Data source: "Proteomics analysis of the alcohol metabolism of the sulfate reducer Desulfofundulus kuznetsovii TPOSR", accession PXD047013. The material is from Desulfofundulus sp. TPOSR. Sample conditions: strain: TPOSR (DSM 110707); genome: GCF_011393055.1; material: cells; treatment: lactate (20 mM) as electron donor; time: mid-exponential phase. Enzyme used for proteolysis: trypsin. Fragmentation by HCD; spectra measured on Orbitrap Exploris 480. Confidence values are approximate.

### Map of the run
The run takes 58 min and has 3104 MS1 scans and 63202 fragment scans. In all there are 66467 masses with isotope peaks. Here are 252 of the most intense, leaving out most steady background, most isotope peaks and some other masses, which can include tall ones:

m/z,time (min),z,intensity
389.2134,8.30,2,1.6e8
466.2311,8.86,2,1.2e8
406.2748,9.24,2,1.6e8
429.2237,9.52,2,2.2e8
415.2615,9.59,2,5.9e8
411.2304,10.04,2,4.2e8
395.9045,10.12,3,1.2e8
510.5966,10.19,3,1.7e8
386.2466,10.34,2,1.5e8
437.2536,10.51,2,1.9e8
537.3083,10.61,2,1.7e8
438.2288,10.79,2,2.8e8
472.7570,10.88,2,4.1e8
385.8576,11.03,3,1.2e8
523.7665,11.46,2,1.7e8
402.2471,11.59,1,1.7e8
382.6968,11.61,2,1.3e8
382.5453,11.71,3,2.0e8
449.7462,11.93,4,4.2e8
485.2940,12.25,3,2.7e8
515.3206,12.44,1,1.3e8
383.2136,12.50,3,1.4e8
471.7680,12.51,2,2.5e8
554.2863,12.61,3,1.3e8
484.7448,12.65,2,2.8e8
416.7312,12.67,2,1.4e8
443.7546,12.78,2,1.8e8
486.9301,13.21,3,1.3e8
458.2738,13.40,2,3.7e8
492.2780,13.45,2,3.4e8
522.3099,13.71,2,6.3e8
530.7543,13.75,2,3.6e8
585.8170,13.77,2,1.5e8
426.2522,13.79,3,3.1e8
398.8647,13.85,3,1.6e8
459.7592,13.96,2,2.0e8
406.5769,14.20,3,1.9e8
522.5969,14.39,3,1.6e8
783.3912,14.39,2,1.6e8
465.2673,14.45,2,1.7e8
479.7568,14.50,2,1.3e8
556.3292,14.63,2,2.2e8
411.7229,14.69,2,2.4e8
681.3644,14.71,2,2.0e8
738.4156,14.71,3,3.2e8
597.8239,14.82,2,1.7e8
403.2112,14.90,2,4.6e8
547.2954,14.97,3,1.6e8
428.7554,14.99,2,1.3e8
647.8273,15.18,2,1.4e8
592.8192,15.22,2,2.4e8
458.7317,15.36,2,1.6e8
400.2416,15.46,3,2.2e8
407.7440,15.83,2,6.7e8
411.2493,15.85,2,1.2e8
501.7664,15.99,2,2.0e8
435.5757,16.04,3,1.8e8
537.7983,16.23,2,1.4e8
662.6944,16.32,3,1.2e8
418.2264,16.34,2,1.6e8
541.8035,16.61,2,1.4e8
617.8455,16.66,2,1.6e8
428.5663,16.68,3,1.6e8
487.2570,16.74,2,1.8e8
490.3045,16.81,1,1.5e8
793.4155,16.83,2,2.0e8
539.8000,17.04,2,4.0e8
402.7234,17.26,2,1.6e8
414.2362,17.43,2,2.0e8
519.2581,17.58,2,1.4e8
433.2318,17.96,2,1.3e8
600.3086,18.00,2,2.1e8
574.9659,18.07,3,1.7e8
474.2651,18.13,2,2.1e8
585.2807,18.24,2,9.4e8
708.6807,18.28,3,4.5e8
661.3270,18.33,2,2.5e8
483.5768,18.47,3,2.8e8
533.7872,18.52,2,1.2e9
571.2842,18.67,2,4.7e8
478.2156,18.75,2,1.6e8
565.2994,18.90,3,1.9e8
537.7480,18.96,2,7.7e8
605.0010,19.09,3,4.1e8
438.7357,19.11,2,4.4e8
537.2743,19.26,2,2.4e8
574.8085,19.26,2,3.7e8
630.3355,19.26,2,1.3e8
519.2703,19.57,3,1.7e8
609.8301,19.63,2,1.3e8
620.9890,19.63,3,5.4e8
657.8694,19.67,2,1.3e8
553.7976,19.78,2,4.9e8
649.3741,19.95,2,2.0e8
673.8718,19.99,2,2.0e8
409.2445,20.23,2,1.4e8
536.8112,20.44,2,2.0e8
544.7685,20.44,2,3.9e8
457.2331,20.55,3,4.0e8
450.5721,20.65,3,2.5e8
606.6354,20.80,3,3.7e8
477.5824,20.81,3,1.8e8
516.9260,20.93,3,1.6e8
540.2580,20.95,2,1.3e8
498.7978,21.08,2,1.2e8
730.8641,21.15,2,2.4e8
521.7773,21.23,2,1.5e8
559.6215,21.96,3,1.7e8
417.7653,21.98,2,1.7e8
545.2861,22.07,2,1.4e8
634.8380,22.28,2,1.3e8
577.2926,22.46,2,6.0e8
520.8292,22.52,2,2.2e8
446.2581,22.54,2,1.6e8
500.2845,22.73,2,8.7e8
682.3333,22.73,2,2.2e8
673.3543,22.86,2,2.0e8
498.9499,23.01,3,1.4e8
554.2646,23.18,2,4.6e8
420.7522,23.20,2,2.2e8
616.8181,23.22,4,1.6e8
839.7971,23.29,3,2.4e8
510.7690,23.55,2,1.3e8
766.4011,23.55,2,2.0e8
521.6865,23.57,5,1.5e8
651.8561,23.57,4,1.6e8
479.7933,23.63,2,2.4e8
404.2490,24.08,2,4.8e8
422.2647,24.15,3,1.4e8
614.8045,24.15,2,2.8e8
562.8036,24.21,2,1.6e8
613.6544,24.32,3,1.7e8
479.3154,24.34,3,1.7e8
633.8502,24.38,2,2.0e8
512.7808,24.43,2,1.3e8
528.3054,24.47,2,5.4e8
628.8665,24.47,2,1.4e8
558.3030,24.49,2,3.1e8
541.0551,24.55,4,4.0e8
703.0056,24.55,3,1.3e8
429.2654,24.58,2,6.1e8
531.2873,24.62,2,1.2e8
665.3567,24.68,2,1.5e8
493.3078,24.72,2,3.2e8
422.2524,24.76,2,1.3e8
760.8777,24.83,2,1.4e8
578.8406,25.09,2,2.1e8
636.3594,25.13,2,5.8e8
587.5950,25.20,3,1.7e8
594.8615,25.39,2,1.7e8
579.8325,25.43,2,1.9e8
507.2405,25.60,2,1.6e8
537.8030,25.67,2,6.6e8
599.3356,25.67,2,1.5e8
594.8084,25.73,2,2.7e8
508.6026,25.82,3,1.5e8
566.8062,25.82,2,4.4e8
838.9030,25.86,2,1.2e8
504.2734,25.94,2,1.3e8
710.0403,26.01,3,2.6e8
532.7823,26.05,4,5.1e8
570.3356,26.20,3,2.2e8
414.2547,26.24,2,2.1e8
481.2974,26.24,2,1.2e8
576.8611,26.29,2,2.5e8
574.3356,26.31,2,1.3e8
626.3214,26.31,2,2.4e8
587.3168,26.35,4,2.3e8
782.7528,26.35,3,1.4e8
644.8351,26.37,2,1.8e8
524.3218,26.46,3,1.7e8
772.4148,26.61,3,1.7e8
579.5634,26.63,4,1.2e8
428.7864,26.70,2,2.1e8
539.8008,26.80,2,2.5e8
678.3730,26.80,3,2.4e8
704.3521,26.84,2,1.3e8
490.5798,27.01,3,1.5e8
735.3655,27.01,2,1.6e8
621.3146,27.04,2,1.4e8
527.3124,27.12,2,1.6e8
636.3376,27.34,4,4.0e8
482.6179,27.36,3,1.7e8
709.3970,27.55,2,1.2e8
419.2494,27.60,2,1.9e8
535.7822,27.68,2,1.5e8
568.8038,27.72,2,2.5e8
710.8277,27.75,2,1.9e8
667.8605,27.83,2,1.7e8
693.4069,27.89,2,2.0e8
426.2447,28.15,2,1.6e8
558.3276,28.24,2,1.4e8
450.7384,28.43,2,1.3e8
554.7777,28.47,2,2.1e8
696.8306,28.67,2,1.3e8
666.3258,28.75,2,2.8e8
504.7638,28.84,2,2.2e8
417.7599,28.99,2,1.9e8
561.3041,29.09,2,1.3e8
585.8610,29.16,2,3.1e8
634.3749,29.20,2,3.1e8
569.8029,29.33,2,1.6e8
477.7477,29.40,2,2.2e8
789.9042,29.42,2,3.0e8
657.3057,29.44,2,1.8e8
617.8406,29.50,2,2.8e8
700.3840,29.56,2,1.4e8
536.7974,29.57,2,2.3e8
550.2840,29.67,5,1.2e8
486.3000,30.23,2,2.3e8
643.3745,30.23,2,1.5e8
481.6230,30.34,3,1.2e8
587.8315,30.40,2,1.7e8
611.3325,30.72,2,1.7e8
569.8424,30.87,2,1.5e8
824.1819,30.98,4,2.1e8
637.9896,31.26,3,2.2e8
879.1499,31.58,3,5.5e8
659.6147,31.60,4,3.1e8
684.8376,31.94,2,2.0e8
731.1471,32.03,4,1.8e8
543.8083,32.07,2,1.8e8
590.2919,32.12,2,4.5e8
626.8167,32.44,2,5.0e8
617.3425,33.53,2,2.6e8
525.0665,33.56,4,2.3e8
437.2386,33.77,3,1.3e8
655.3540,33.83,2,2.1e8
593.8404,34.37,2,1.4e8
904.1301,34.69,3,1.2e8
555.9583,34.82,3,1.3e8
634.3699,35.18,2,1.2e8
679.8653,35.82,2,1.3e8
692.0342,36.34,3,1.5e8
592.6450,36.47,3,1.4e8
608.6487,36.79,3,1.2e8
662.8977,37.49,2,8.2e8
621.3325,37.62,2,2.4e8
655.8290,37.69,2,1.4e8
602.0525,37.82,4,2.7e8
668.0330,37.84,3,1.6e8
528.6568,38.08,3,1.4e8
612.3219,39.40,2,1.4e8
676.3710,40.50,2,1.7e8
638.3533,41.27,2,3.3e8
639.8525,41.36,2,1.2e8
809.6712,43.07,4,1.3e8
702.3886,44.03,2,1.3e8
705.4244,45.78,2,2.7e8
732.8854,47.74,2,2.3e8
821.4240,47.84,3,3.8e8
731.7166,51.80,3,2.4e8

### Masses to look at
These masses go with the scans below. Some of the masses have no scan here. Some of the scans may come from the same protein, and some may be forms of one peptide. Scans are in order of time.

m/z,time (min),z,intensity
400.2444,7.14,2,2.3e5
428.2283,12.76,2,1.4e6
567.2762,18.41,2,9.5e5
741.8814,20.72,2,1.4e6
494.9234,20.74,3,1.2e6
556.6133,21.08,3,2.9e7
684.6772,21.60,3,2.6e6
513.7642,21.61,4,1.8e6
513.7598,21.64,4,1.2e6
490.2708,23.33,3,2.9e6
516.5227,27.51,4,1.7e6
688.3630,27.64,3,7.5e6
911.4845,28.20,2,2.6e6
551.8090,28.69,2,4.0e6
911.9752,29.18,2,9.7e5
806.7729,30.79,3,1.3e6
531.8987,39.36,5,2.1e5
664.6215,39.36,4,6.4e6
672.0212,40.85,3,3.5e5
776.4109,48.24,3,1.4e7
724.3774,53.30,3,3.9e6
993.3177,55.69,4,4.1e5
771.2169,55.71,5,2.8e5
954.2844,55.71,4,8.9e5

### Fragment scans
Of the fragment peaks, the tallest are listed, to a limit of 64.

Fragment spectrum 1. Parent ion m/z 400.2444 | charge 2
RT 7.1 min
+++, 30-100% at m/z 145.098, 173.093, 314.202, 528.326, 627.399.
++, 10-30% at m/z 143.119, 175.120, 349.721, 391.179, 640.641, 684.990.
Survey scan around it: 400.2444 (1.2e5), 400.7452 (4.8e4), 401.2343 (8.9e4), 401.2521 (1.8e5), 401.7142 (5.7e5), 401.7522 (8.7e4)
Proposed peptides:
#1 TAVGKAPR: 99%
From: Acetyl-CoA acetyltransferase (SAMN02745219_01817, A0A1M6GSN5, Desulfofundulus thermosubterraneus)
Assignments:
145.098,a2
173.093,b2
175.120,y1
314.202,y6^2+
349.721,y7^2+
528.326,y5
627.399,y6

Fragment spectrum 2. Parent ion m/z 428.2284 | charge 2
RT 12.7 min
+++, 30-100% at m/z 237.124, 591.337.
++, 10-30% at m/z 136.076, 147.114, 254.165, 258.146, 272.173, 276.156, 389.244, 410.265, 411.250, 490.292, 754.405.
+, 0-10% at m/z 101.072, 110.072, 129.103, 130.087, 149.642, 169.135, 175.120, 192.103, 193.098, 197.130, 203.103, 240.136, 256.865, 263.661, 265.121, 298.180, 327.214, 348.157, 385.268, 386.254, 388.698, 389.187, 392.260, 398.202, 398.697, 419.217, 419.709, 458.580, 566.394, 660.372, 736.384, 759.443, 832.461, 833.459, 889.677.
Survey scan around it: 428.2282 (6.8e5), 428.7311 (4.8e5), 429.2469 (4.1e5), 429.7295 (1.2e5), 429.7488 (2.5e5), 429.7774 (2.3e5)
Proposed peptides:
#1 TYTTIEK: 99%
From: DRTGG domain-containing protein (SAMN02745219_01242, A0A1M6EMC6, Desulfofundulus thermosubterraneus)
Assignments:
129.103,y1-H2O
130.087,y1-NH3
136.076,Y immonium
147.114,y1
203.103,int. TT
237.124,a2
258.146,y2-H2O
265.121,b2
276.156,y2
348.157,b3-H2O
389.244,y3
490.292,y4
591.337,y5
736.384,y6-H2O
754.405,y6

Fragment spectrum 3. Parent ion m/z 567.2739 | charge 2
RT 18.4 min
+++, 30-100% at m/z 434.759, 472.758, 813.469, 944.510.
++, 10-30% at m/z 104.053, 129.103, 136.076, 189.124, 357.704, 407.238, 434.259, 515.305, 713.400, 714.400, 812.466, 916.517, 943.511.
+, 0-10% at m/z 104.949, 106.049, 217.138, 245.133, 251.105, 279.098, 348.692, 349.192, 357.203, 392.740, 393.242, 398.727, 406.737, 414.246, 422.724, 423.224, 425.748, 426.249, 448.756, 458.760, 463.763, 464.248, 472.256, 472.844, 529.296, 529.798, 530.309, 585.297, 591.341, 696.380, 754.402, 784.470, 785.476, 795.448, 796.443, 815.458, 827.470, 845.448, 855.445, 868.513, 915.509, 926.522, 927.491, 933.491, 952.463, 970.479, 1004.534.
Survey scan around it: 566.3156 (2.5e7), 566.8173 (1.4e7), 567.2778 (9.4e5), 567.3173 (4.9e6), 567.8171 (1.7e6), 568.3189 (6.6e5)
Proposed peptides:
#1 YDTYTTIEK: 75%
From: DRTGG domain-containing protein (SAMN02745219_01242, A0A1M6EMC6, Desulfofundulus thermosubterraneus), if the peptide is right
Assignments:
129.103,y1-H2O
136.076,Y immonium
251.105,a2
279.098,b2
591.341,y5
754.402,y6
855.445,y7
952.463,y8-H2O
970.479,y8

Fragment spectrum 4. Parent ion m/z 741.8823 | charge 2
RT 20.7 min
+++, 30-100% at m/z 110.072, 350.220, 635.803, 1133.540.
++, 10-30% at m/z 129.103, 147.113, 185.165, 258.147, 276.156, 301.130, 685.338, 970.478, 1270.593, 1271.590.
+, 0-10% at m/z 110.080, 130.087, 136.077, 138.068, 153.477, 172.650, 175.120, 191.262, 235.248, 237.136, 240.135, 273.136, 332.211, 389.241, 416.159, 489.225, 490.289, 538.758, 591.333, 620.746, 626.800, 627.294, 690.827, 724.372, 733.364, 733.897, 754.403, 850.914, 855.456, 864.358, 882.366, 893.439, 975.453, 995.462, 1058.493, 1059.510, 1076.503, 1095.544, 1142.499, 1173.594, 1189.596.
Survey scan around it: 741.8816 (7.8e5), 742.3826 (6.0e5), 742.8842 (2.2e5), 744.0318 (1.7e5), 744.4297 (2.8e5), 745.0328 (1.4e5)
Compared with scan 2, this peptide measures about 627.31 Da heavier. The peaks in common include that scan's y1, y2, y3, y4, y5 and y6.
Proposed peptides:
#1 LVHYDTYTTIEK: 99%
From: DRTGG domain-containing protein (SAMN02745219_01242, A0A1M6EMC6, Desulfofundulus thermosubterraneus)
Assignments:
110.072,H immonium
129.103,y1-H2O
130.087,y1-NH3
136.077,Y immonium
147.113,y1
185.165,a2
237.136,int. VH
258.147,y2-H2O
273.136,int. HY-CO
276.156,y2
301.130,int. HY
332.211,b3-H2O
350.220,b3
389.241,y3
416.159,int. HYD
490.289,y4
538.758,b9-H2O^2+
591.333,y5
626.800,y10-H2O^2+
627.294,y10-NH3^2+
635.803,y10^2+
685.338,y11^2+
733.364,p-NH3^2+
754.403,y6
855.456,y7
970.478,y8
975.453,b8-H2O
1076.503,b9-H2O
1133.540,y9
1189.596,b10-H2O
1270.593,y10
1271.590,y10 13C

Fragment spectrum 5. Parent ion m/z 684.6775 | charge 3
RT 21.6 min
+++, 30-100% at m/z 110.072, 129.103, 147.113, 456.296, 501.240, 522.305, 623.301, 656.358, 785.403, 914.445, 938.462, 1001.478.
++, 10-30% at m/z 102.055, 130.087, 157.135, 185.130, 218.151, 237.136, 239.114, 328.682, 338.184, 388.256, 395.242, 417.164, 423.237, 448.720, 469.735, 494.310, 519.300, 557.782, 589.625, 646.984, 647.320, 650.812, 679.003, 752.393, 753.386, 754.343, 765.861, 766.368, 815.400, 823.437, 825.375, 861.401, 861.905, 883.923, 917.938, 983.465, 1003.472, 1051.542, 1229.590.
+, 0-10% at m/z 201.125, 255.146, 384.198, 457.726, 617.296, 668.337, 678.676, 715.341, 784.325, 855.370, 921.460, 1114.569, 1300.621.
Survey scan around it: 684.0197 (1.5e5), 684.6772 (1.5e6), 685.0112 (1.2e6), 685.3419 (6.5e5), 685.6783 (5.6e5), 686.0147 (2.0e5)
Proposed peptides:
#1 IATHVTEADISEEHMGLAK: 99%
From: 4-hydroxy-2-oxovalerate aldolase (dmpG, A0A6N7IRD1, Desulfofundulus thermobenzoicus)
Assignments:
102.055,E immonium
110.072,H immonium
129.103,y1-H2O
130.087,y1-NH3
147.113,y1
157.135,a2
185.130,b2
201.125,y2-NH3
218.151,y2
237.136,int. HV
239.114,int. TH
328.682,y6^2+
338.184,int. THV
384.198,y7-H2O^2+
388.256,y4
395.242,a4
417.164,int. TEAD
423.237,b4
448.720,y8-H2O^2+
457.726,y8^2+
469.735,b9^2+
494.310,a5
501.240,y9^2+
519.300,y5
522.305,b5
557.782,y10^2+
623.301,y17^3+
646.984,y18^3+
647.320,y18^3+ 13C
650.812,y12^2+
656.358,y6
678.676,p-H2O^3+
679.003,p-NH3^3+
715.341,y13^2+
752.393,b7
765.861,y14^2+
766.368,y14^2+ 13C
785.403,y7
815.400,y15^2+
823.437,b8
861.401,b16^2+
861.905,b16^2+ 13C
883.923,y16^2+
914.445,y8
917.938,b17^2+
938.462,b9
983.465,y9-H2O
1001.478,y9
1051.542,b10
1114.569,y10
1229.590,y11
1300.621,y12

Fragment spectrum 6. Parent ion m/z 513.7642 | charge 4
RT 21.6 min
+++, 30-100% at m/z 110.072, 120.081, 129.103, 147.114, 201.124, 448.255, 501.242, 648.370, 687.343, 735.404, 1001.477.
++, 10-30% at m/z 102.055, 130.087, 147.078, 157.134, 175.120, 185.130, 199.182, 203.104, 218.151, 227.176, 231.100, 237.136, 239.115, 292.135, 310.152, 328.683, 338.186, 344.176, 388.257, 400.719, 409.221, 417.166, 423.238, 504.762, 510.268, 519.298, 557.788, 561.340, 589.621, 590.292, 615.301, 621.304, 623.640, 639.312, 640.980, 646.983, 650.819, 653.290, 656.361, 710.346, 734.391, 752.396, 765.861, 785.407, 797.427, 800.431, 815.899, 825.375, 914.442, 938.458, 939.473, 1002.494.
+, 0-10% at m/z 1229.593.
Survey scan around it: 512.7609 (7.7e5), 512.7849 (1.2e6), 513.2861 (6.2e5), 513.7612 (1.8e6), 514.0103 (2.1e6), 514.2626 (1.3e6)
Same neutral mass as scan 5, at another charge and at about the same time. Shared peaks include scan 5's y8, y9, y9^2+, y10^2+, y11, y12^2+, y14^2+ and y18^3+.
Proposed peptides:
#1 IATHVTEADISEEHMGLAK: 90%
From: 4-hydroxy-2-oxovalerate aldolase (dmpG, A0A6N7IRD1, Desulfofundulus thermobenzoicus)
Assignments:
102.055,E immonium
110.072,H immonium
129.103,y1-H2O
130.087,y1-NH3
147.114,y1
157.134,a2
185.130,b2
201.124,y2-NH3
203.104,int. TE-CO
218.151,y2
231.100,int. TE
237.136,int. HV
239.115,int. TH
310.152,int. ATH
328.683,y6^2+
338.186,int. THV
388.257,y4
409.221,int. ATHV
417.166,int. TEAD
423.238,b4
501.242,y9^2+
519.298,y5
557.788,y10^2+
589.621,y16^3+
615.301,y11^2+
646.983,y18^3+
650.819,y12^2+
656.361,y6
734.391,b7-H2O
752.396,b7
765.861,y14^2+
785.407,y7
914.442,y8
938.458,b9
1001.477,y9
1229.593,y11

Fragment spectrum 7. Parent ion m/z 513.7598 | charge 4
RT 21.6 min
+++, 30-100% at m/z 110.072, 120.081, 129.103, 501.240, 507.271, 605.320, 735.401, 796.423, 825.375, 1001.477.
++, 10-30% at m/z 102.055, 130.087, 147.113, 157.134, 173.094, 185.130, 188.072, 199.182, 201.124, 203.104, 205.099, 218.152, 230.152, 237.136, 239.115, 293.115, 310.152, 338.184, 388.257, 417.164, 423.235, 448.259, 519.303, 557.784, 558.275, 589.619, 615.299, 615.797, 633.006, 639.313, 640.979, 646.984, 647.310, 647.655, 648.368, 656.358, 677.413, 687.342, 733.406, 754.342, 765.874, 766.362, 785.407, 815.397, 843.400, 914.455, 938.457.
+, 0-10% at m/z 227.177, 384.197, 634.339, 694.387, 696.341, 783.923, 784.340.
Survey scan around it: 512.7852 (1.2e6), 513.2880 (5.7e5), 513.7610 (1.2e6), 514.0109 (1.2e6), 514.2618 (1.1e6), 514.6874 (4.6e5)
The same neutral mass as scan 5, at another charge and at about the same time. Shared peaks include scan 5's y7, y8, y9, y9^2+, y10^2+, y14^2+, y15^2+ and y18^3+.
Proposed peptides:
#1 IATHVTEADISEEHMGLAK: 99%
From: 4-hydroxy-2-oxovalerate aldolase (dmpG, A0A6N7IRD1, Desulfofundulus thermobenzoicus)
Assignments:
102.055,E immonium
110.072,H immonium
129.103,y1-H2O
130.087,y1-NH3
147.113,y1
157.134,a2
173.094,int. AT
185.130,b2
201.124,y2-NH3
218.152,y2
237.136,int. HV
239.115,int. TH
310.152,int. ATH
338.184,int. THV
384.197,y7-H2O^2+
388.257,y4
417.164,int. TEAD
423.235,b4
501.240,y9^2+
519.303,y5
557.784,y10^2+
589.619,y16^3+
615.299,y11^2+
615.797,y11^2+ 13C
646.984,y18^3+
656.358,y6
765.874,y14^2+
785.407,y7
815.397,y15^2+
914.455,y8
938.457,b9
1001.477,y9

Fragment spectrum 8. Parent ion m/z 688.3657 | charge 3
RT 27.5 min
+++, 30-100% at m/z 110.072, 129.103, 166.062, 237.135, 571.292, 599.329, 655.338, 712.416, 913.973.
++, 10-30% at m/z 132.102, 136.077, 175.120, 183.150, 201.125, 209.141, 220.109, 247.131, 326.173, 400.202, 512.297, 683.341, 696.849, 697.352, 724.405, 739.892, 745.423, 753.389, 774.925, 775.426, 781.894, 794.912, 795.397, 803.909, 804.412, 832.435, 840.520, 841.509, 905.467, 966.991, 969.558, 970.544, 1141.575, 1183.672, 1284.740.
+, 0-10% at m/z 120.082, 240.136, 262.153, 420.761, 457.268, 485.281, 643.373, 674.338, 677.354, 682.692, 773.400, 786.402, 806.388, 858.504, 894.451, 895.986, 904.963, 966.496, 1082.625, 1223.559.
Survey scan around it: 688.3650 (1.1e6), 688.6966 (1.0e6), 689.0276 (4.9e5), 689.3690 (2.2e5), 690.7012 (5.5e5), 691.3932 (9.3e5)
Proposed peptides:
#1 VHYDTYTTIEKISHLSR: 90%
From: DRTGG domain-containing protein (SAMN02745219_01242, A0A1M6EMC6, Desulfofundulus thermosubterraneus)
Assignments:
110.072,H immonium
136.077,Y immonium
175.120,y1
201.125,int. IS
209.141,a2
237.135,b2
262.153,y2
400.202,b3
420.761,y7^2+
485.281,y8^2+
512.297,y4
599.329,y5
655.338,y16^3+
682.692,p-NH3^3+
712.416,y6
724.405,y12^2+
774.925,y13^2+
775.426,y13^2+ 13C
832.435,y14^2+
840.520,y7
904.963,y15-H2O^2+
905.467,y15-NH3^2+
913.973,y15^2+
969.558,y8
1082.625,y9
1183.672,y10
1223.559,b10
1284.740,y11

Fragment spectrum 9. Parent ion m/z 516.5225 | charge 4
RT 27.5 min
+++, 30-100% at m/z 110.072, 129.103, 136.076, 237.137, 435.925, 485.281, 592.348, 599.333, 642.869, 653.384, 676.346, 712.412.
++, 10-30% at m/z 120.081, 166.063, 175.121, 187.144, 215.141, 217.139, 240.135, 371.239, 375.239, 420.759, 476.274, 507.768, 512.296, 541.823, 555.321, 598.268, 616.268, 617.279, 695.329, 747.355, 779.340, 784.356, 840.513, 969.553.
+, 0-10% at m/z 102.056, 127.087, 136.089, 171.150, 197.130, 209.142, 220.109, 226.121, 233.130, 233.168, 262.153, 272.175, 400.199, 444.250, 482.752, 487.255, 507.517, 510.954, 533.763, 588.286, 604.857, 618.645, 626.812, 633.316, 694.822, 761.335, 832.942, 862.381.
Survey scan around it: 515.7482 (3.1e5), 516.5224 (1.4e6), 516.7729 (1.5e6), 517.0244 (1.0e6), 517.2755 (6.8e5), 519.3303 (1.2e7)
Same neutral mass as scan 8, in a different charge state and at about the same time. Shared peaks include scan 8's y2, y4, y5, y6, y7, y7^2+, y8 and y8^2+.
Proposed peptides:
#1 VHYDTYTTIEKISHLSR: 99%
From: DRTGG domain-containing protein (SAMN02745219_01242, A0A1M6EMC6, Desulfofundulus thermosubterraneus)
Assignments:
102.056,E immonium
110.072,H immonium
136.076,Y immonium
175.121,y1
187.144,int. TI-CO
197.130,int. TI-H2O
209.142,a2
215.141,int. TI
237.137,b2
262.153,y2
375.239,y3
400.199,b3
420.759,y7^2+
476.274,y8-H2O^2+
485.281,y8^2+
512.296,y4
541.823,y9^2+
592.348,y10^2+
598.268,b5-H2O
599.333,y5
616.268,b5
642.869,y11^2+
676.346,b11^2+
712.412,y6
761.335,b6-H2O
779.340,b6
840.513,y7
862.381,b7-H2O
969.553,y8

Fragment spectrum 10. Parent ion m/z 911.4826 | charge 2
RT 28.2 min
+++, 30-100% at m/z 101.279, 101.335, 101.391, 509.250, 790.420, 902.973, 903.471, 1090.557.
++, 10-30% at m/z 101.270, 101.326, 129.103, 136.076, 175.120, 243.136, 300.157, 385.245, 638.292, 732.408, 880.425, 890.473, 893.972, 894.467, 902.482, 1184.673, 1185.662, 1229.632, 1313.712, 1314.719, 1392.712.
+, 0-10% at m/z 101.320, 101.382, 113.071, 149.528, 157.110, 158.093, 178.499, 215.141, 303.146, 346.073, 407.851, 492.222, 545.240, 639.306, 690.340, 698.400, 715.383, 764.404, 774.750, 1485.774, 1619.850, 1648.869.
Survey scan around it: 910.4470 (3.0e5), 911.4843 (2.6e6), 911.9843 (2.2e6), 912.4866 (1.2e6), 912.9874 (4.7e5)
Proposed peptides:
#1 IEGIYRPILEENGYR: 99%
From: DRTGG domain-containing protein (SAMN02745219_01242, A0A1M6EMC6, Desulfofundulus thermosubterraneus)
Assignments:
136.076,Y immonium
157.110,y1-H2O
158.093,y1-NH3
175.120,y1
215.141,a2
243.136,b2
300.157,b3
492.222,y4-NH3
509.250,y4
638.292,y5
715.383,b6-NH3
732.408,b6
790.420,y13^2+
880.425,y7
902.482,p-H2O^2+
902.973,p-NH3^2+
903.471,p-NH3^2+ 13C
1090.557,y9
1184.673,b10
1229.632,y10-NH3
1313.712,b11
1314.719,b11 13C

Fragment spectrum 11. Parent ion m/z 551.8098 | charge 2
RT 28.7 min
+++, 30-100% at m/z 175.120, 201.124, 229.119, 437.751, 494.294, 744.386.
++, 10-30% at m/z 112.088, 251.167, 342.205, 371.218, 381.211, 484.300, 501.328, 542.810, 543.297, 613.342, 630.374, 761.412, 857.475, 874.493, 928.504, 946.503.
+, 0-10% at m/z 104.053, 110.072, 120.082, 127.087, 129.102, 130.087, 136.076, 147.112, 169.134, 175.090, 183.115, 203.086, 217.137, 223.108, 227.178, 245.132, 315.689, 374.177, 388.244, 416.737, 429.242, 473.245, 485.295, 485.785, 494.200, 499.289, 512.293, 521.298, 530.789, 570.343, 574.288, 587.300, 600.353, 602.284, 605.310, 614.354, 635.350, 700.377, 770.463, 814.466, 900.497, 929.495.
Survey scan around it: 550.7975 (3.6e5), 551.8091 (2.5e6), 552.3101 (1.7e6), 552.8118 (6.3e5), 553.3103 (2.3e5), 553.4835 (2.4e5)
Proposed peptides:
#1 DILMELGRR: 99%
From: 4-hydroxy-2-oxovalerate aldolase (dmpG, A0A6N7IRD1, Desulfofundulus thermobenzoicus)
Assignments:
104.053,M immonium
112.088,R-NH3 immonium
175.120,y1
201.124,a2
217.137,int. LM-CO
227.178,int. IL
229.119,b2
245.132,int. LM
251.167,y4^2+
315.689,y5^2+
342.205,b3
371.218,y3-NH3
374.177,int. LME
381.211,y6^2+
388.244,y3
429.242,y7-NH3^2+
437.751,y7^2+
473.245,b4
484.300,y4-NH3
485.785,y8-NH3^2+
494.294,y8^2+
501.328,y4
543.297,p-NH3^2+
602.284,b5
613.342,y5-NH3
630.374,y5
744.386,y6-NH3
761.412,y6
857.475,y7-NH3
874.493,y7
900.497,a8
928.504,b8

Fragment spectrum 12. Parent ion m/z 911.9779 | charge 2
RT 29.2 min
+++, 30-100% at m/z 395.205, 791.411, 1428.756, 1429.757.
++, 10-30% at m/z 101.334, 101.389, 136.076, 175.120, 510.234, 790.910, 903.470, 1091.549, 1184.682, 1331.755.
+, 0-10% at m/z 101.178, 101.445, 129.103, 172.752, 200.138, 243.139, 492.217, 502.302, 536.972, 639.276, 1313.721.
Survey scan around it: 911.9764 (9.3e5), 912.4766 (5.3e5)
Relative to scan 10, the neutral mass is about 0.99 Da heavier. Shared peaks include scan 10's b2, b10, b11 and y1. Moved by the same mass, divided by the ion's charge: scan 10's y4 to 510.234, y5 to 639.276, y9 to 1091.549, y13^2+ to 790.910.
Proposed peptides:
#1 IEGIYRPILEEN[Deamidated]GYR: 90%
From: DRTGG domain-containing protein (SAMN02745219_01242, A0A1M6EMC6, Desulfofundulus thermosubterraneus)
Assignments:
136.076,Y immonium
175.120,y1
243.139,b2
395.205,y3
510.234,y4
639.276,y5
790.910,y13^2+
791.411,y13^2+ 13C
903.470,p-NH3^2+
1091.549,y9
1184.682,b10
1313.721,b11
1428.756,b12
1429.757,b12 13C

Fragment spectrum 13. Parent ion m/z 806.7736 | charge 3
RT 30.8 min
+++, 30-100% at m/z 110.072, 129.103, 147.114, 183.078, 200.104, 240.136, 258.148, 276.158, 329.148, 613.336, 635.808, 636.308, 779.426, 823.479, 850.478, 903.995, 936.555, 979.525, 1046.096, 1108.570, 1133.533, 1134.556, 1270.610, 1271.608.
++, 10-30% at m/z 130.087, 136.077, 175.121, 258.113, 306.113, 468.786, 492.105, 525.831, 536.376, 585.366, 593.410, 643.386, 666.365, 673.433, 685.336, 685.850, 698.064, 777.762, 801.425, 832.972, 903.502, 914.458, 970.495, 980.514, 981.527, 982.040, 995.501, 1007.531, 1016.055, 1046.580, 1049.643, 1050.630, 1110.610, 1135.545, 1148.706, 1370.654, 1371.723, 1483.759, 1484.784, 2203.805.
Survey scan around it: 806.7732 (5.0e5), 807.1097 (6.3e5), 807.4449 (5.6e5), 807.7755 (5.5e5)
Relative to scan 4, the neutral mass is about 935.55 Da heavier. Shared peaks include that scan's y1, y2, y8, y9, y10, y10^2+ and y11^2+.
Proposed peptides:
#1 AQEKGVPLILVHYDTYTTIEK: 99%
From: DRTGG domain-containing protein (SAMN02745219_01242, A0A1M6EMC6, Desulfofundulus thermosubterraneus)
Assignments:
110.072,H immonium
129.103,y1-H2O
130.087,y1-NH3
136.077,Y immonium
147.114,y1
183.078,b2-NH3
200.104,b2
258.148,y2-H2O
276.158,y2
329.148,b3
468.786,b9^2+
613.336,b6
635.808,y10^2+
636.308,y10^2+ 13C
643.386,b12^2+
685.336,y11^2+
823.479,b8
832.972,b15^2+
903.502,y15^2+
936.555,b9
970.495,y8
981.527,y17^2+
1049.643,b10
1133.533,y9
1148.706,b11
1270.610,y10
1271.608,y10 13C

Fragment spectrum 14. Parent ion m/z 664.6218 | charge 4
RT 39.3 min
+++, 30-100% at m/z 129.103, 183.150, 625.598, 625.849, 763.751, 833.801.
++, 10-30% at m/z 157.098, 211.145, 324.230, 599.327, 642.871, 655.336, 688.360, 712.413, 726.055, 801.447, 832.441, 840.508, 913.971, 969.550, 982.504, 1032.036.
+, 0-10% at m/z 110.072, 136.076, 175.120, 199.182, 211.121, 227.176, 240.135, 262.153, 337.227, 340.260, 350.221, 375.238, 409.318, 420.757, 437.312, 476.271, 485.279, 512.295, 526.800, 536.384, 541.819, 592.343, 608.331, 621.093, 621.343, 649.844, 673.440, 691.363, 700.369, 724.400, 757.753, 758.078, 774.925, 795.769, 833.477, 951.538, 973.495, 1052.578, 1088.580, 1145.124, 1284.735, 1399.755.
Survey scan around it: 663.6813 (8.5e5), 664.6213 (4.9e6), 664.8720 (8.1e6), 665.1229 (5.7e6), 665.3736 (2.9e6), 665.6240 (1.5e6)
Relative to scan 8, this peptide measures about 592.38 Da heavier. Recurring here: scan 8's y8, y8^2+, y11, y12^2+, y13^2+, y14^2+, y15^2+ and y16^3+.
Proposed peptides:
#1 GVPLILVHYDTYTTIEKISHLSR: 99%
From: DRTGG domain-containing protein (SAMN02745219_01242, A0A1M6EMC6, Desulfofundulus thermosubterraneus)
Assignments:
110.072,H immonium
129.103,a2
136.076,Y immonium
157.098,b2
175.120,y1
183.150,int. PL-CO
199.182,int. LI-CO
211.145,int. PL
227.176,int. LI
262.153,y2
324.230,int. PLI
340.260,int. LIL
350.221,int. LVH
375.238,y3
420.757,y7^2+
437.312,int. PLIL
476.271,y8-H2O^2+
485.279,y8^2+
512.295,y4
536.384,int. PLILV
541.819,y9^2+
592.343,y10^2+
599.327,y5
625.598,y21^4+
625.849,y21^4+ 13C
642.871,y11^2+
655.336,y16^3+
673.440,int. PLILVH
688.360,y17^3+
712.413,y6
724.400,y12^2+
726.055,y18^3+
763.751,y19^3+
774.925,y13^2+
801.447,y20^3+
832.441,y14^2+
833.801,y21^3+
840.508,y7
913.971,y15^2+
951.538,y8-H2O
969.550,y8
973.495,y16-H2O^2+
982.504,y16^2+
1032.036,y17^2+
1088.580,y18^2+
1145.124,y19^2+
1284.735,y11

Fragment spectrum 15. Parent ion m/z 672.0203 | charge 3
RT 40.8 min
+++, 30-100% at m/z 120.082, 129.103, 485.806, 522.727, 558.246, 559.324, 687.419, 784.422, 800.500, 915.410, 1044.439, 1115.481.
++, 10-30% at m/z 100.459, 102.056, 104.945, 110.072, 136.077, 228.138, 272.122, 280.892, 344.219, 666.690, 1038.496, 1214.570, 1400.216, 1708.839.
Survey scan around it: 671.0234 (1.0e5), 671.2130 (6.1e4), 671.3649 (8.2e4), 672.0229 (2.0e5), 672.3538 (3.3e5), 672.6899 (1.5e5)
Proposed peptides:
#1 NTRPEDMAEAVLKEALAR: 90%
From: Acetyl-CoA acetyltransferase (SAMN02745219_01817, A0A1M6GSN5, Desulfofundulus thermosubterraneus)
Assignments:
102.056,E immonium
344.219,y6^2+
485.806,y9^2+
522.727,b9^2+
558.246,b10^2+
559.324,y5
687.419,y6
800.500,y7
915.410,b8
1044.439,b9
1115.481,b10
1214.570,b11

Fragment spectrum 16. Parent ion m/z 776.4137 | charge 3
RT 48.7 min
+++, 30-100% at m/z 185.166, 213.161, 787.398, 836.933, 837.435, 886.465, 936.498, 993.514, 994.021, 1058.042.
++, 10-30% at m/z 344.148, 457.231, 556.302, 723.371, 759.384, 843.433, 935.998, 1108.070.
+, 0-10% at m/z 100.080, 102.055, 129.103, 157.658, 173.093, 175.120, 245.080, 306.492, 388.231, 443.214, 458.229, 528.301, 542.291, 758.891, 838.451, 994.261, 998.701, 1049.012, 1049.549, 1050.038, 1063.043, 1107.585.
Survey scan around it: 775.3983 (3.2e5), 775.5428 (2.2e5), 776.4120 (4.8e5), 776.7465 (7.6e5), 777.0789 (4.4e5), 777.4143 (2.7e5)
Proposed peptides:
#1 LVEDVVVGAMTAESALSYFR[Methyl]R: 45%
#2 LVEDVVVGAMTAE[Methyl]SALSYFRR: 40%
From: DRTGG domain-containing protein (SAMN02745219_01242, A0A1M6EMC6, Desulfofundulus thermosubterraneus), if the peptide is right
Assignments (top candidate):
102.055,E immonium
173.093,int. TA
175.120,y1
185.166,a2
213.161,b2
245.080,int. ED
344.148,int. VED
443.214,int. VEDV
457.231,b4
556.302,b5
723.371,y12^2+
758.891,y13^2+
787.398,y14^2+
836.933,y15^2+
837.435,y15^2+ 13C
838.451,y6-NH3
886.465,y16^2+
935.998,y17^2+
936.498,y17^2+ 13C
993.514,y18^2+
994.021,y18^2+ 13C
1058.042,y19^2+
1107.585,y20^2+

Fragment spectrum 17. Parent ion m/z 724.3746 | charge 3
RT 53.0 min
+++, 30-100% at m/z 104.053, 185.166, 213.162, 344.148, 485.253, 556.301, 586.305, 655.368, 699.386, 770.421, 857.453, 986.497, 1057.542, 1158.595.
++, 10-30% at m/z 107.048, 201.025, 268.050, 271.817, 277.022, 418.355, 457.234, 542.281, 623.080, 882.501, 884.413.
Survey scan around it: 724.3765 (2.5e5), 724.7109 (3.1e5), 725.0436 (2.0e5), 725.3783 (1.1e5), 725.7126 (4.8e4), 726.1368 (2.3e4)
Proposed peptides:
#1 LVEDVVVGAMTAESALSYFR[Methyl]: 60%
From: DRTGG domain-containing protein (SAMN02745219_01242, A0A1M6EMC6, Desulfofundulus thermosubterraneus), if the peptide is right
Assignments:
104.053,M immonium
185.166,a2
213.162,b2
344.148,int. VED
457.234,b4
556.301,b5
586.305,y4
655.368,b6
699.386,y5
770.421,y6
857.453,y7
882.501,b9
986.497,y8
1057.542,y9
1158.595,y10

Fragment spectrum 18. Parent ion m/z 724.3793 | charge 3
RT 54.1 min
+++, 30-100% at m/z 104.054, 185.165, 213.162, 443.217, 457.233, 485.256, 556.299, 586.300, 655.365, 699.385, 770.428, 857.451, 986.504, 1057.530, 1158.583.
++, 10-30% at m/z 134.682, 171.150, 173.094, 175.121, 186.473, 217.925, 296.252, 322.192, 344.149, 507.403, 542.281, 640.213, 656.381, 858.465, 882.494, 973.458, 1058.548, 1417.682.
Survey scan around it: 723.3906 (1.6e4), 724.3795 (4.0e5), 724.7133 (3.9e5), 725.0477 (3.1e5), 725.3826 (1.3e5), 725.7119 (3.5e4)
Proposed peptides: no peptide assigned

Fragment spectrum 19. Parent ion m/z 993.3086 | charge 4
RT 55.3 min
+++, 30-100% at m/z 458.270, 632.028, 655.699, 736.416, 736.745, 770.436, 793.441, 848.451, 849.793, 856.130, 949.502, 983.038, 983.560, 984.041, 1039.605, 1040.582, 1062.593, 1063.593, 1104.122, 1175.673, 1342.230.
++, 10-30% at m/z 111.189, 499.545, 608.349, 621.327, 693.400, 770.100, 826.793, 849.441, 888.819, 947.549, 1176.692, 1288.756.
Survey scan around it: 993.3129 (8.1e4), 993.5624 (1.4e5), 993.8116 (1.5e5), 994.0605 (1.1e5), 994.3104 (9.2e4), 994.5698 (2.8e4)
Proposed peptides:
#1 RTADKAVILGGDRADVALAALETSTSVLILTGGLYPDVK: 90%
From: DRTGG domain-containing protein (SAMN02745219_01242, A0A1M6EMC6, Desulfofundulus thermosubterraneus)
Assignments:
458.270,y4
608.349,b18^3+
621.327,y5
632.028,b19^3+
655.699,b20^3+
693.400,b21^3+
736.416,b22^3+
736.745,b22^3+ 13C
770.100,b23^3+
770.436,b15^2+
848.451,y8
947.549,b19^2+
949.502,y9
983.038,b20^2+
1039.605,b21^2+
1062.593,y10
1063.593,y10 13C
1104.122,b22^2+
1175.673,y11
1288.756,y12

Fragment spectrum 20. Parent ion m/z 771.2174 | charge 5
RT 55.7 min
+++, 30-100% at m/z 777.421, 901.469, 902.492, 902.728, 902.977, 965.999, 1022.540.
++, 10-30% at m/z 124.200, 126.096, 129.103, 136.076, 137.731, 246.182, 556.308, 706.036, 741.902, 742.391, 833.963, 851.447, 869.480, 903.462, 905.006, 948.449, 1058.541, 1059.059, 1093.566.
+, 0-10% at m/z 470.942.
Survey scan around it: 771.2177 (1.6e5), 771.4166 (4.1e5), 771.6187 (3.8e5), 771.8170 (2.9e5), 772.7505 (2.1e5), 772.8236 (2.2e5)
Proposed peptides:
#1 TADKAVILGGDRADVALAALETSTSVLILTGGLYPDVK, carrying a potassium ion in place of a proton (+37.956 Da) at an undetermined site: 40%
From: DRTGG domain-containing protein (SAMN02745219_01242, A0A1M6EMC6, Desulfofundulus thermosubterraneus), if the peptide is right
Assignments:
129.103,y1-H2O
136.076,Y immonium
246.182,y2
556.308,b17^3+
741.902,b15^2+
777.421,b16^2+
833.963,b17^2+
869.480,b18^2+
901.469,y17^2+
905.006,b19^2+
965.999,y18^2+
1022.540,y19^2+
1093.566,y21^2+

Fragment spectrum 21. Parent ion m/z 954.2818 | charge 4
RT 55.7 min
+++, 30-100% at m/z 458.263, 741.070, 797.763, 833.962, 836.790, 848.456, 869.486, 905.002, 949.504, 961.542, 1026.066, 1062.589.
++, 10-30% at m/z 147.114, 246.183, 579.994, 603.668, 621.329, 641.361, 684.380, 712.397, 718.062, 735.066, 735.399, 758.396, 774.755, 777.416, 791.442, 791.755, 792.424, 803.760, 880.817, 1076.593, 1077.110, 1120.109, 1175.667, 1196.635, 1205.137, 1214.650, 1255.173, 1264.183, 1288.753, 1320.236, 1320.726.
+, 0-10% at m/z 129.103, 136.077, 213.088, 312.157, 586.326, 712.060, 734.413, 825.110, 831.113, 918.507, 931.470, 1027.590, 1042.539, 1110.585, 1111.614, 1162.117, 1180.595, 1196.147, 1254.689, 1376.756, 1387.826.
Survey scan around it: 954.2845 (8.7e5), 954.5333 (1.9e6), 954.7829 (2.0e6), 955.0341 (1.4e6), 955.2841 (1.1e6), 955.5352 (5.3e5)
Relative to scan 19, the neutral mass is about 156.11 Da lighter. Shared peaks include that scan's y4, y5, y8, y9, y10, y11 and y12. Shifted by that mass, divided by the ion's charge: that scan's b19^2+ to 869.486 (b18^2+ here), b19^3+ to 579.994 (b18^3+ here), b20^2+ to 905.002 (b19^2+ here), b20^3+ to 603.668 (b19^3+ here), b21^2+ to 961.542 (b20^2+ here).
Proposed peptides:
#1 TADKAVILGGDRADVALAALETSTSVLILTGGLYPDVK: 99%
From: DRTGG domain-containing protein (SAMN02745219_01242, A0A1M6EMC6, Desulfofundulus thermosubterraneus)
Assignments:
129.103,y1-H2O
136.077,Y immonium
147.114,y1
213.088,int. PD
246.183,y2
312.157,int. PDV
458.263,y4
579.994,b18^3+
586.326,b6
603.668,b19^3+
621.329,y5
641.361,b20^3+
684.380,b21^3+
718.062,b22^3+
734.413,y6
777.416,b16^2+
791.442,y7
833.962,b17^2+
848.456,y8
869.486,b18^2+
905.002,b19^2+
949.504,y9
961.542,b20^2+
1026.066,b21^2+
1027.590,b32^3+
1062.589,y10
1076.593,b22^2+
1111.614,b23-NH3^2+
1120.109,b23^2+
1162.117,b24-NH3^2+
1175.667,y11
1205.137,b25-H2O^2+
1254.689,b26-H2O^2+
1255.173,b26-NH3^2+
1288.753,y12
1320.236,b27^2+
1320.726,b27^2+ 13C
1376.756,b28^2+
1387.826,y13

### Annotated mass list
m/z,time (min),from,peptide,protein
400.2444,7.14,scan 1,TAVGKAPR,Acetyl-CoA acetyltransferase (A0A1M6GSN5)
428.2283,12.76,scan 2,TYTTIEK,DRTGG domain-containing protein (A0A1M6EMC6)
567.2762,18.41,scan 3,YDTYTTIEK (uncertain),"DRTGG domain-containing protein (A0A1M6EMC6), if the peptide is right"
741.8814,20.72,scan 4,LVHYDTYTTIEK,DRTGG domain-containing protein (A0A1M6EMC6)
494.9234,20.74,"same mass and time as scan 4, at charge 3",LVHYDTYTTIEK,DRTGG domain-containing protein (A0A1M6EMC6)
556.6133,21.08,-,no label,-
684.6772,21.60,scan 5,IATHVTEADISEEHMGLAK,dmpG
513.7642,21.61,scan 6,IATHVTEADISEEHMGLAK,dmpG
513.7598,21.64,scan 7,IATHVTEADISEEHMGLAK,dmpG
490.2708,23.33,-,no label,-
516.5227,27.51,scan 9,VHYDTYTTIEKISHLSR,DRTGG domain-containing protein (A0A1M6EMC6)
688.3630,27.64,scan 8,VHYDTYTTIEKISHLSR,DRTGG domain-containing protein (A0A1M6EMC6)
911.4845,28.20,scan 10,IEGIYRPILEENGYR,DRTGG domain-containing protein (A0A1M6EMC6)
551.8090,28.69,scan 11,DILMELGRR,dmpG
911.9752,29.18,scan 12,IEGIYRPILEEN[Deamidated]GYR,DRTGG domain-containing protein (A0A1M6EMC6)
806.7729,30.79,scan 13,AQEKGVPLILVHYDTYTTIEK,DRTGG domain-containing protein (A0A1M6EMC6)
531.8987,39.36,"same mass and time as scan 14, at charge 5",GVPLILVHYDTYTTIEKISHLSR,DRTGG domain-containing protein (A0A1M6EMC6)
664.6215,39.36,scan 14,GVPLILVHYDTYTTIEKISHLSR,DRTGG domain-containing protein (A0A1M6EMC6)
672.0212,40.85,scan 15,NTRPEDMAEAVLKEALAR,Acetyl-CoA acetyltransferase (A0A1M6GSN5)
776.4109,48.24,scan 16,LVEDVVVGAMTAESALSYFR[Methyl]R (only a guess),"DRTGG domain-containing protein (A0A1M6EMC6), if the peptide is right"
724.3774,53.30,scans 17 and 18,LVEDVVVGAMTAESALSYFR[Methyl] (uncertain),"DRTGG domain-containing protein (A0A1M6EMC6), if the peptide is right"
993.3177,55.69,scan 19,RTADKAVILGGDRADVALAALETSTSVLILTGGLYPDVK,DRTGG domain-containing protein (A0A1M6EMC6)
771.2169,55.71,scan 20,TADKAVILGGDRADVALAALETSTSVLILTGGLYPDVK with a potassium ion in place of a proton (+37.956 Da); the site is not settled (only a guess),"DRTGG domain-containing protein (A0A1M6EMC6), if the peptide is right"
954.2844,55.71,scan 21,TADKAVILGGDRADVALAALETSTSVLILTGGLYPDVK,DRTGG domain-containing protein (A0A1M6EMC6)

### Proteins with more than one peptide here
- Scans 1 and 15: 2 peptides of Acetyl-CoA acetyltransferase (SAMN02745219_01817, A0A1M6GSN5, Desulfofundulus thermosubterraneus). These scans cover residues 12-19 and 24-41 of its 391 residues.
- Scans 2, 4, 8, 9, 10, 12, 13, 14, 19 and 21: 8 peptides of DRTGG domain-containing protein (SAMN02745219_01242, A0A1M6EMC6, Desulfofundulus thermosubterraneus). These scans cover residues 178-192, 249-287 and 292-318 of its 349 residues. Scans 3, 16, 17 and 20 may belong here too.
- Scans 5, 6, 7 and 11: 2 peptides of 4-hydroxy-2-oxovalerate aldolase (dmpG, A0A6N7IRD1, Desulfofundulus thermobenzoicus). These scans cover residues 111-129 and 307-315 of its 341 residues.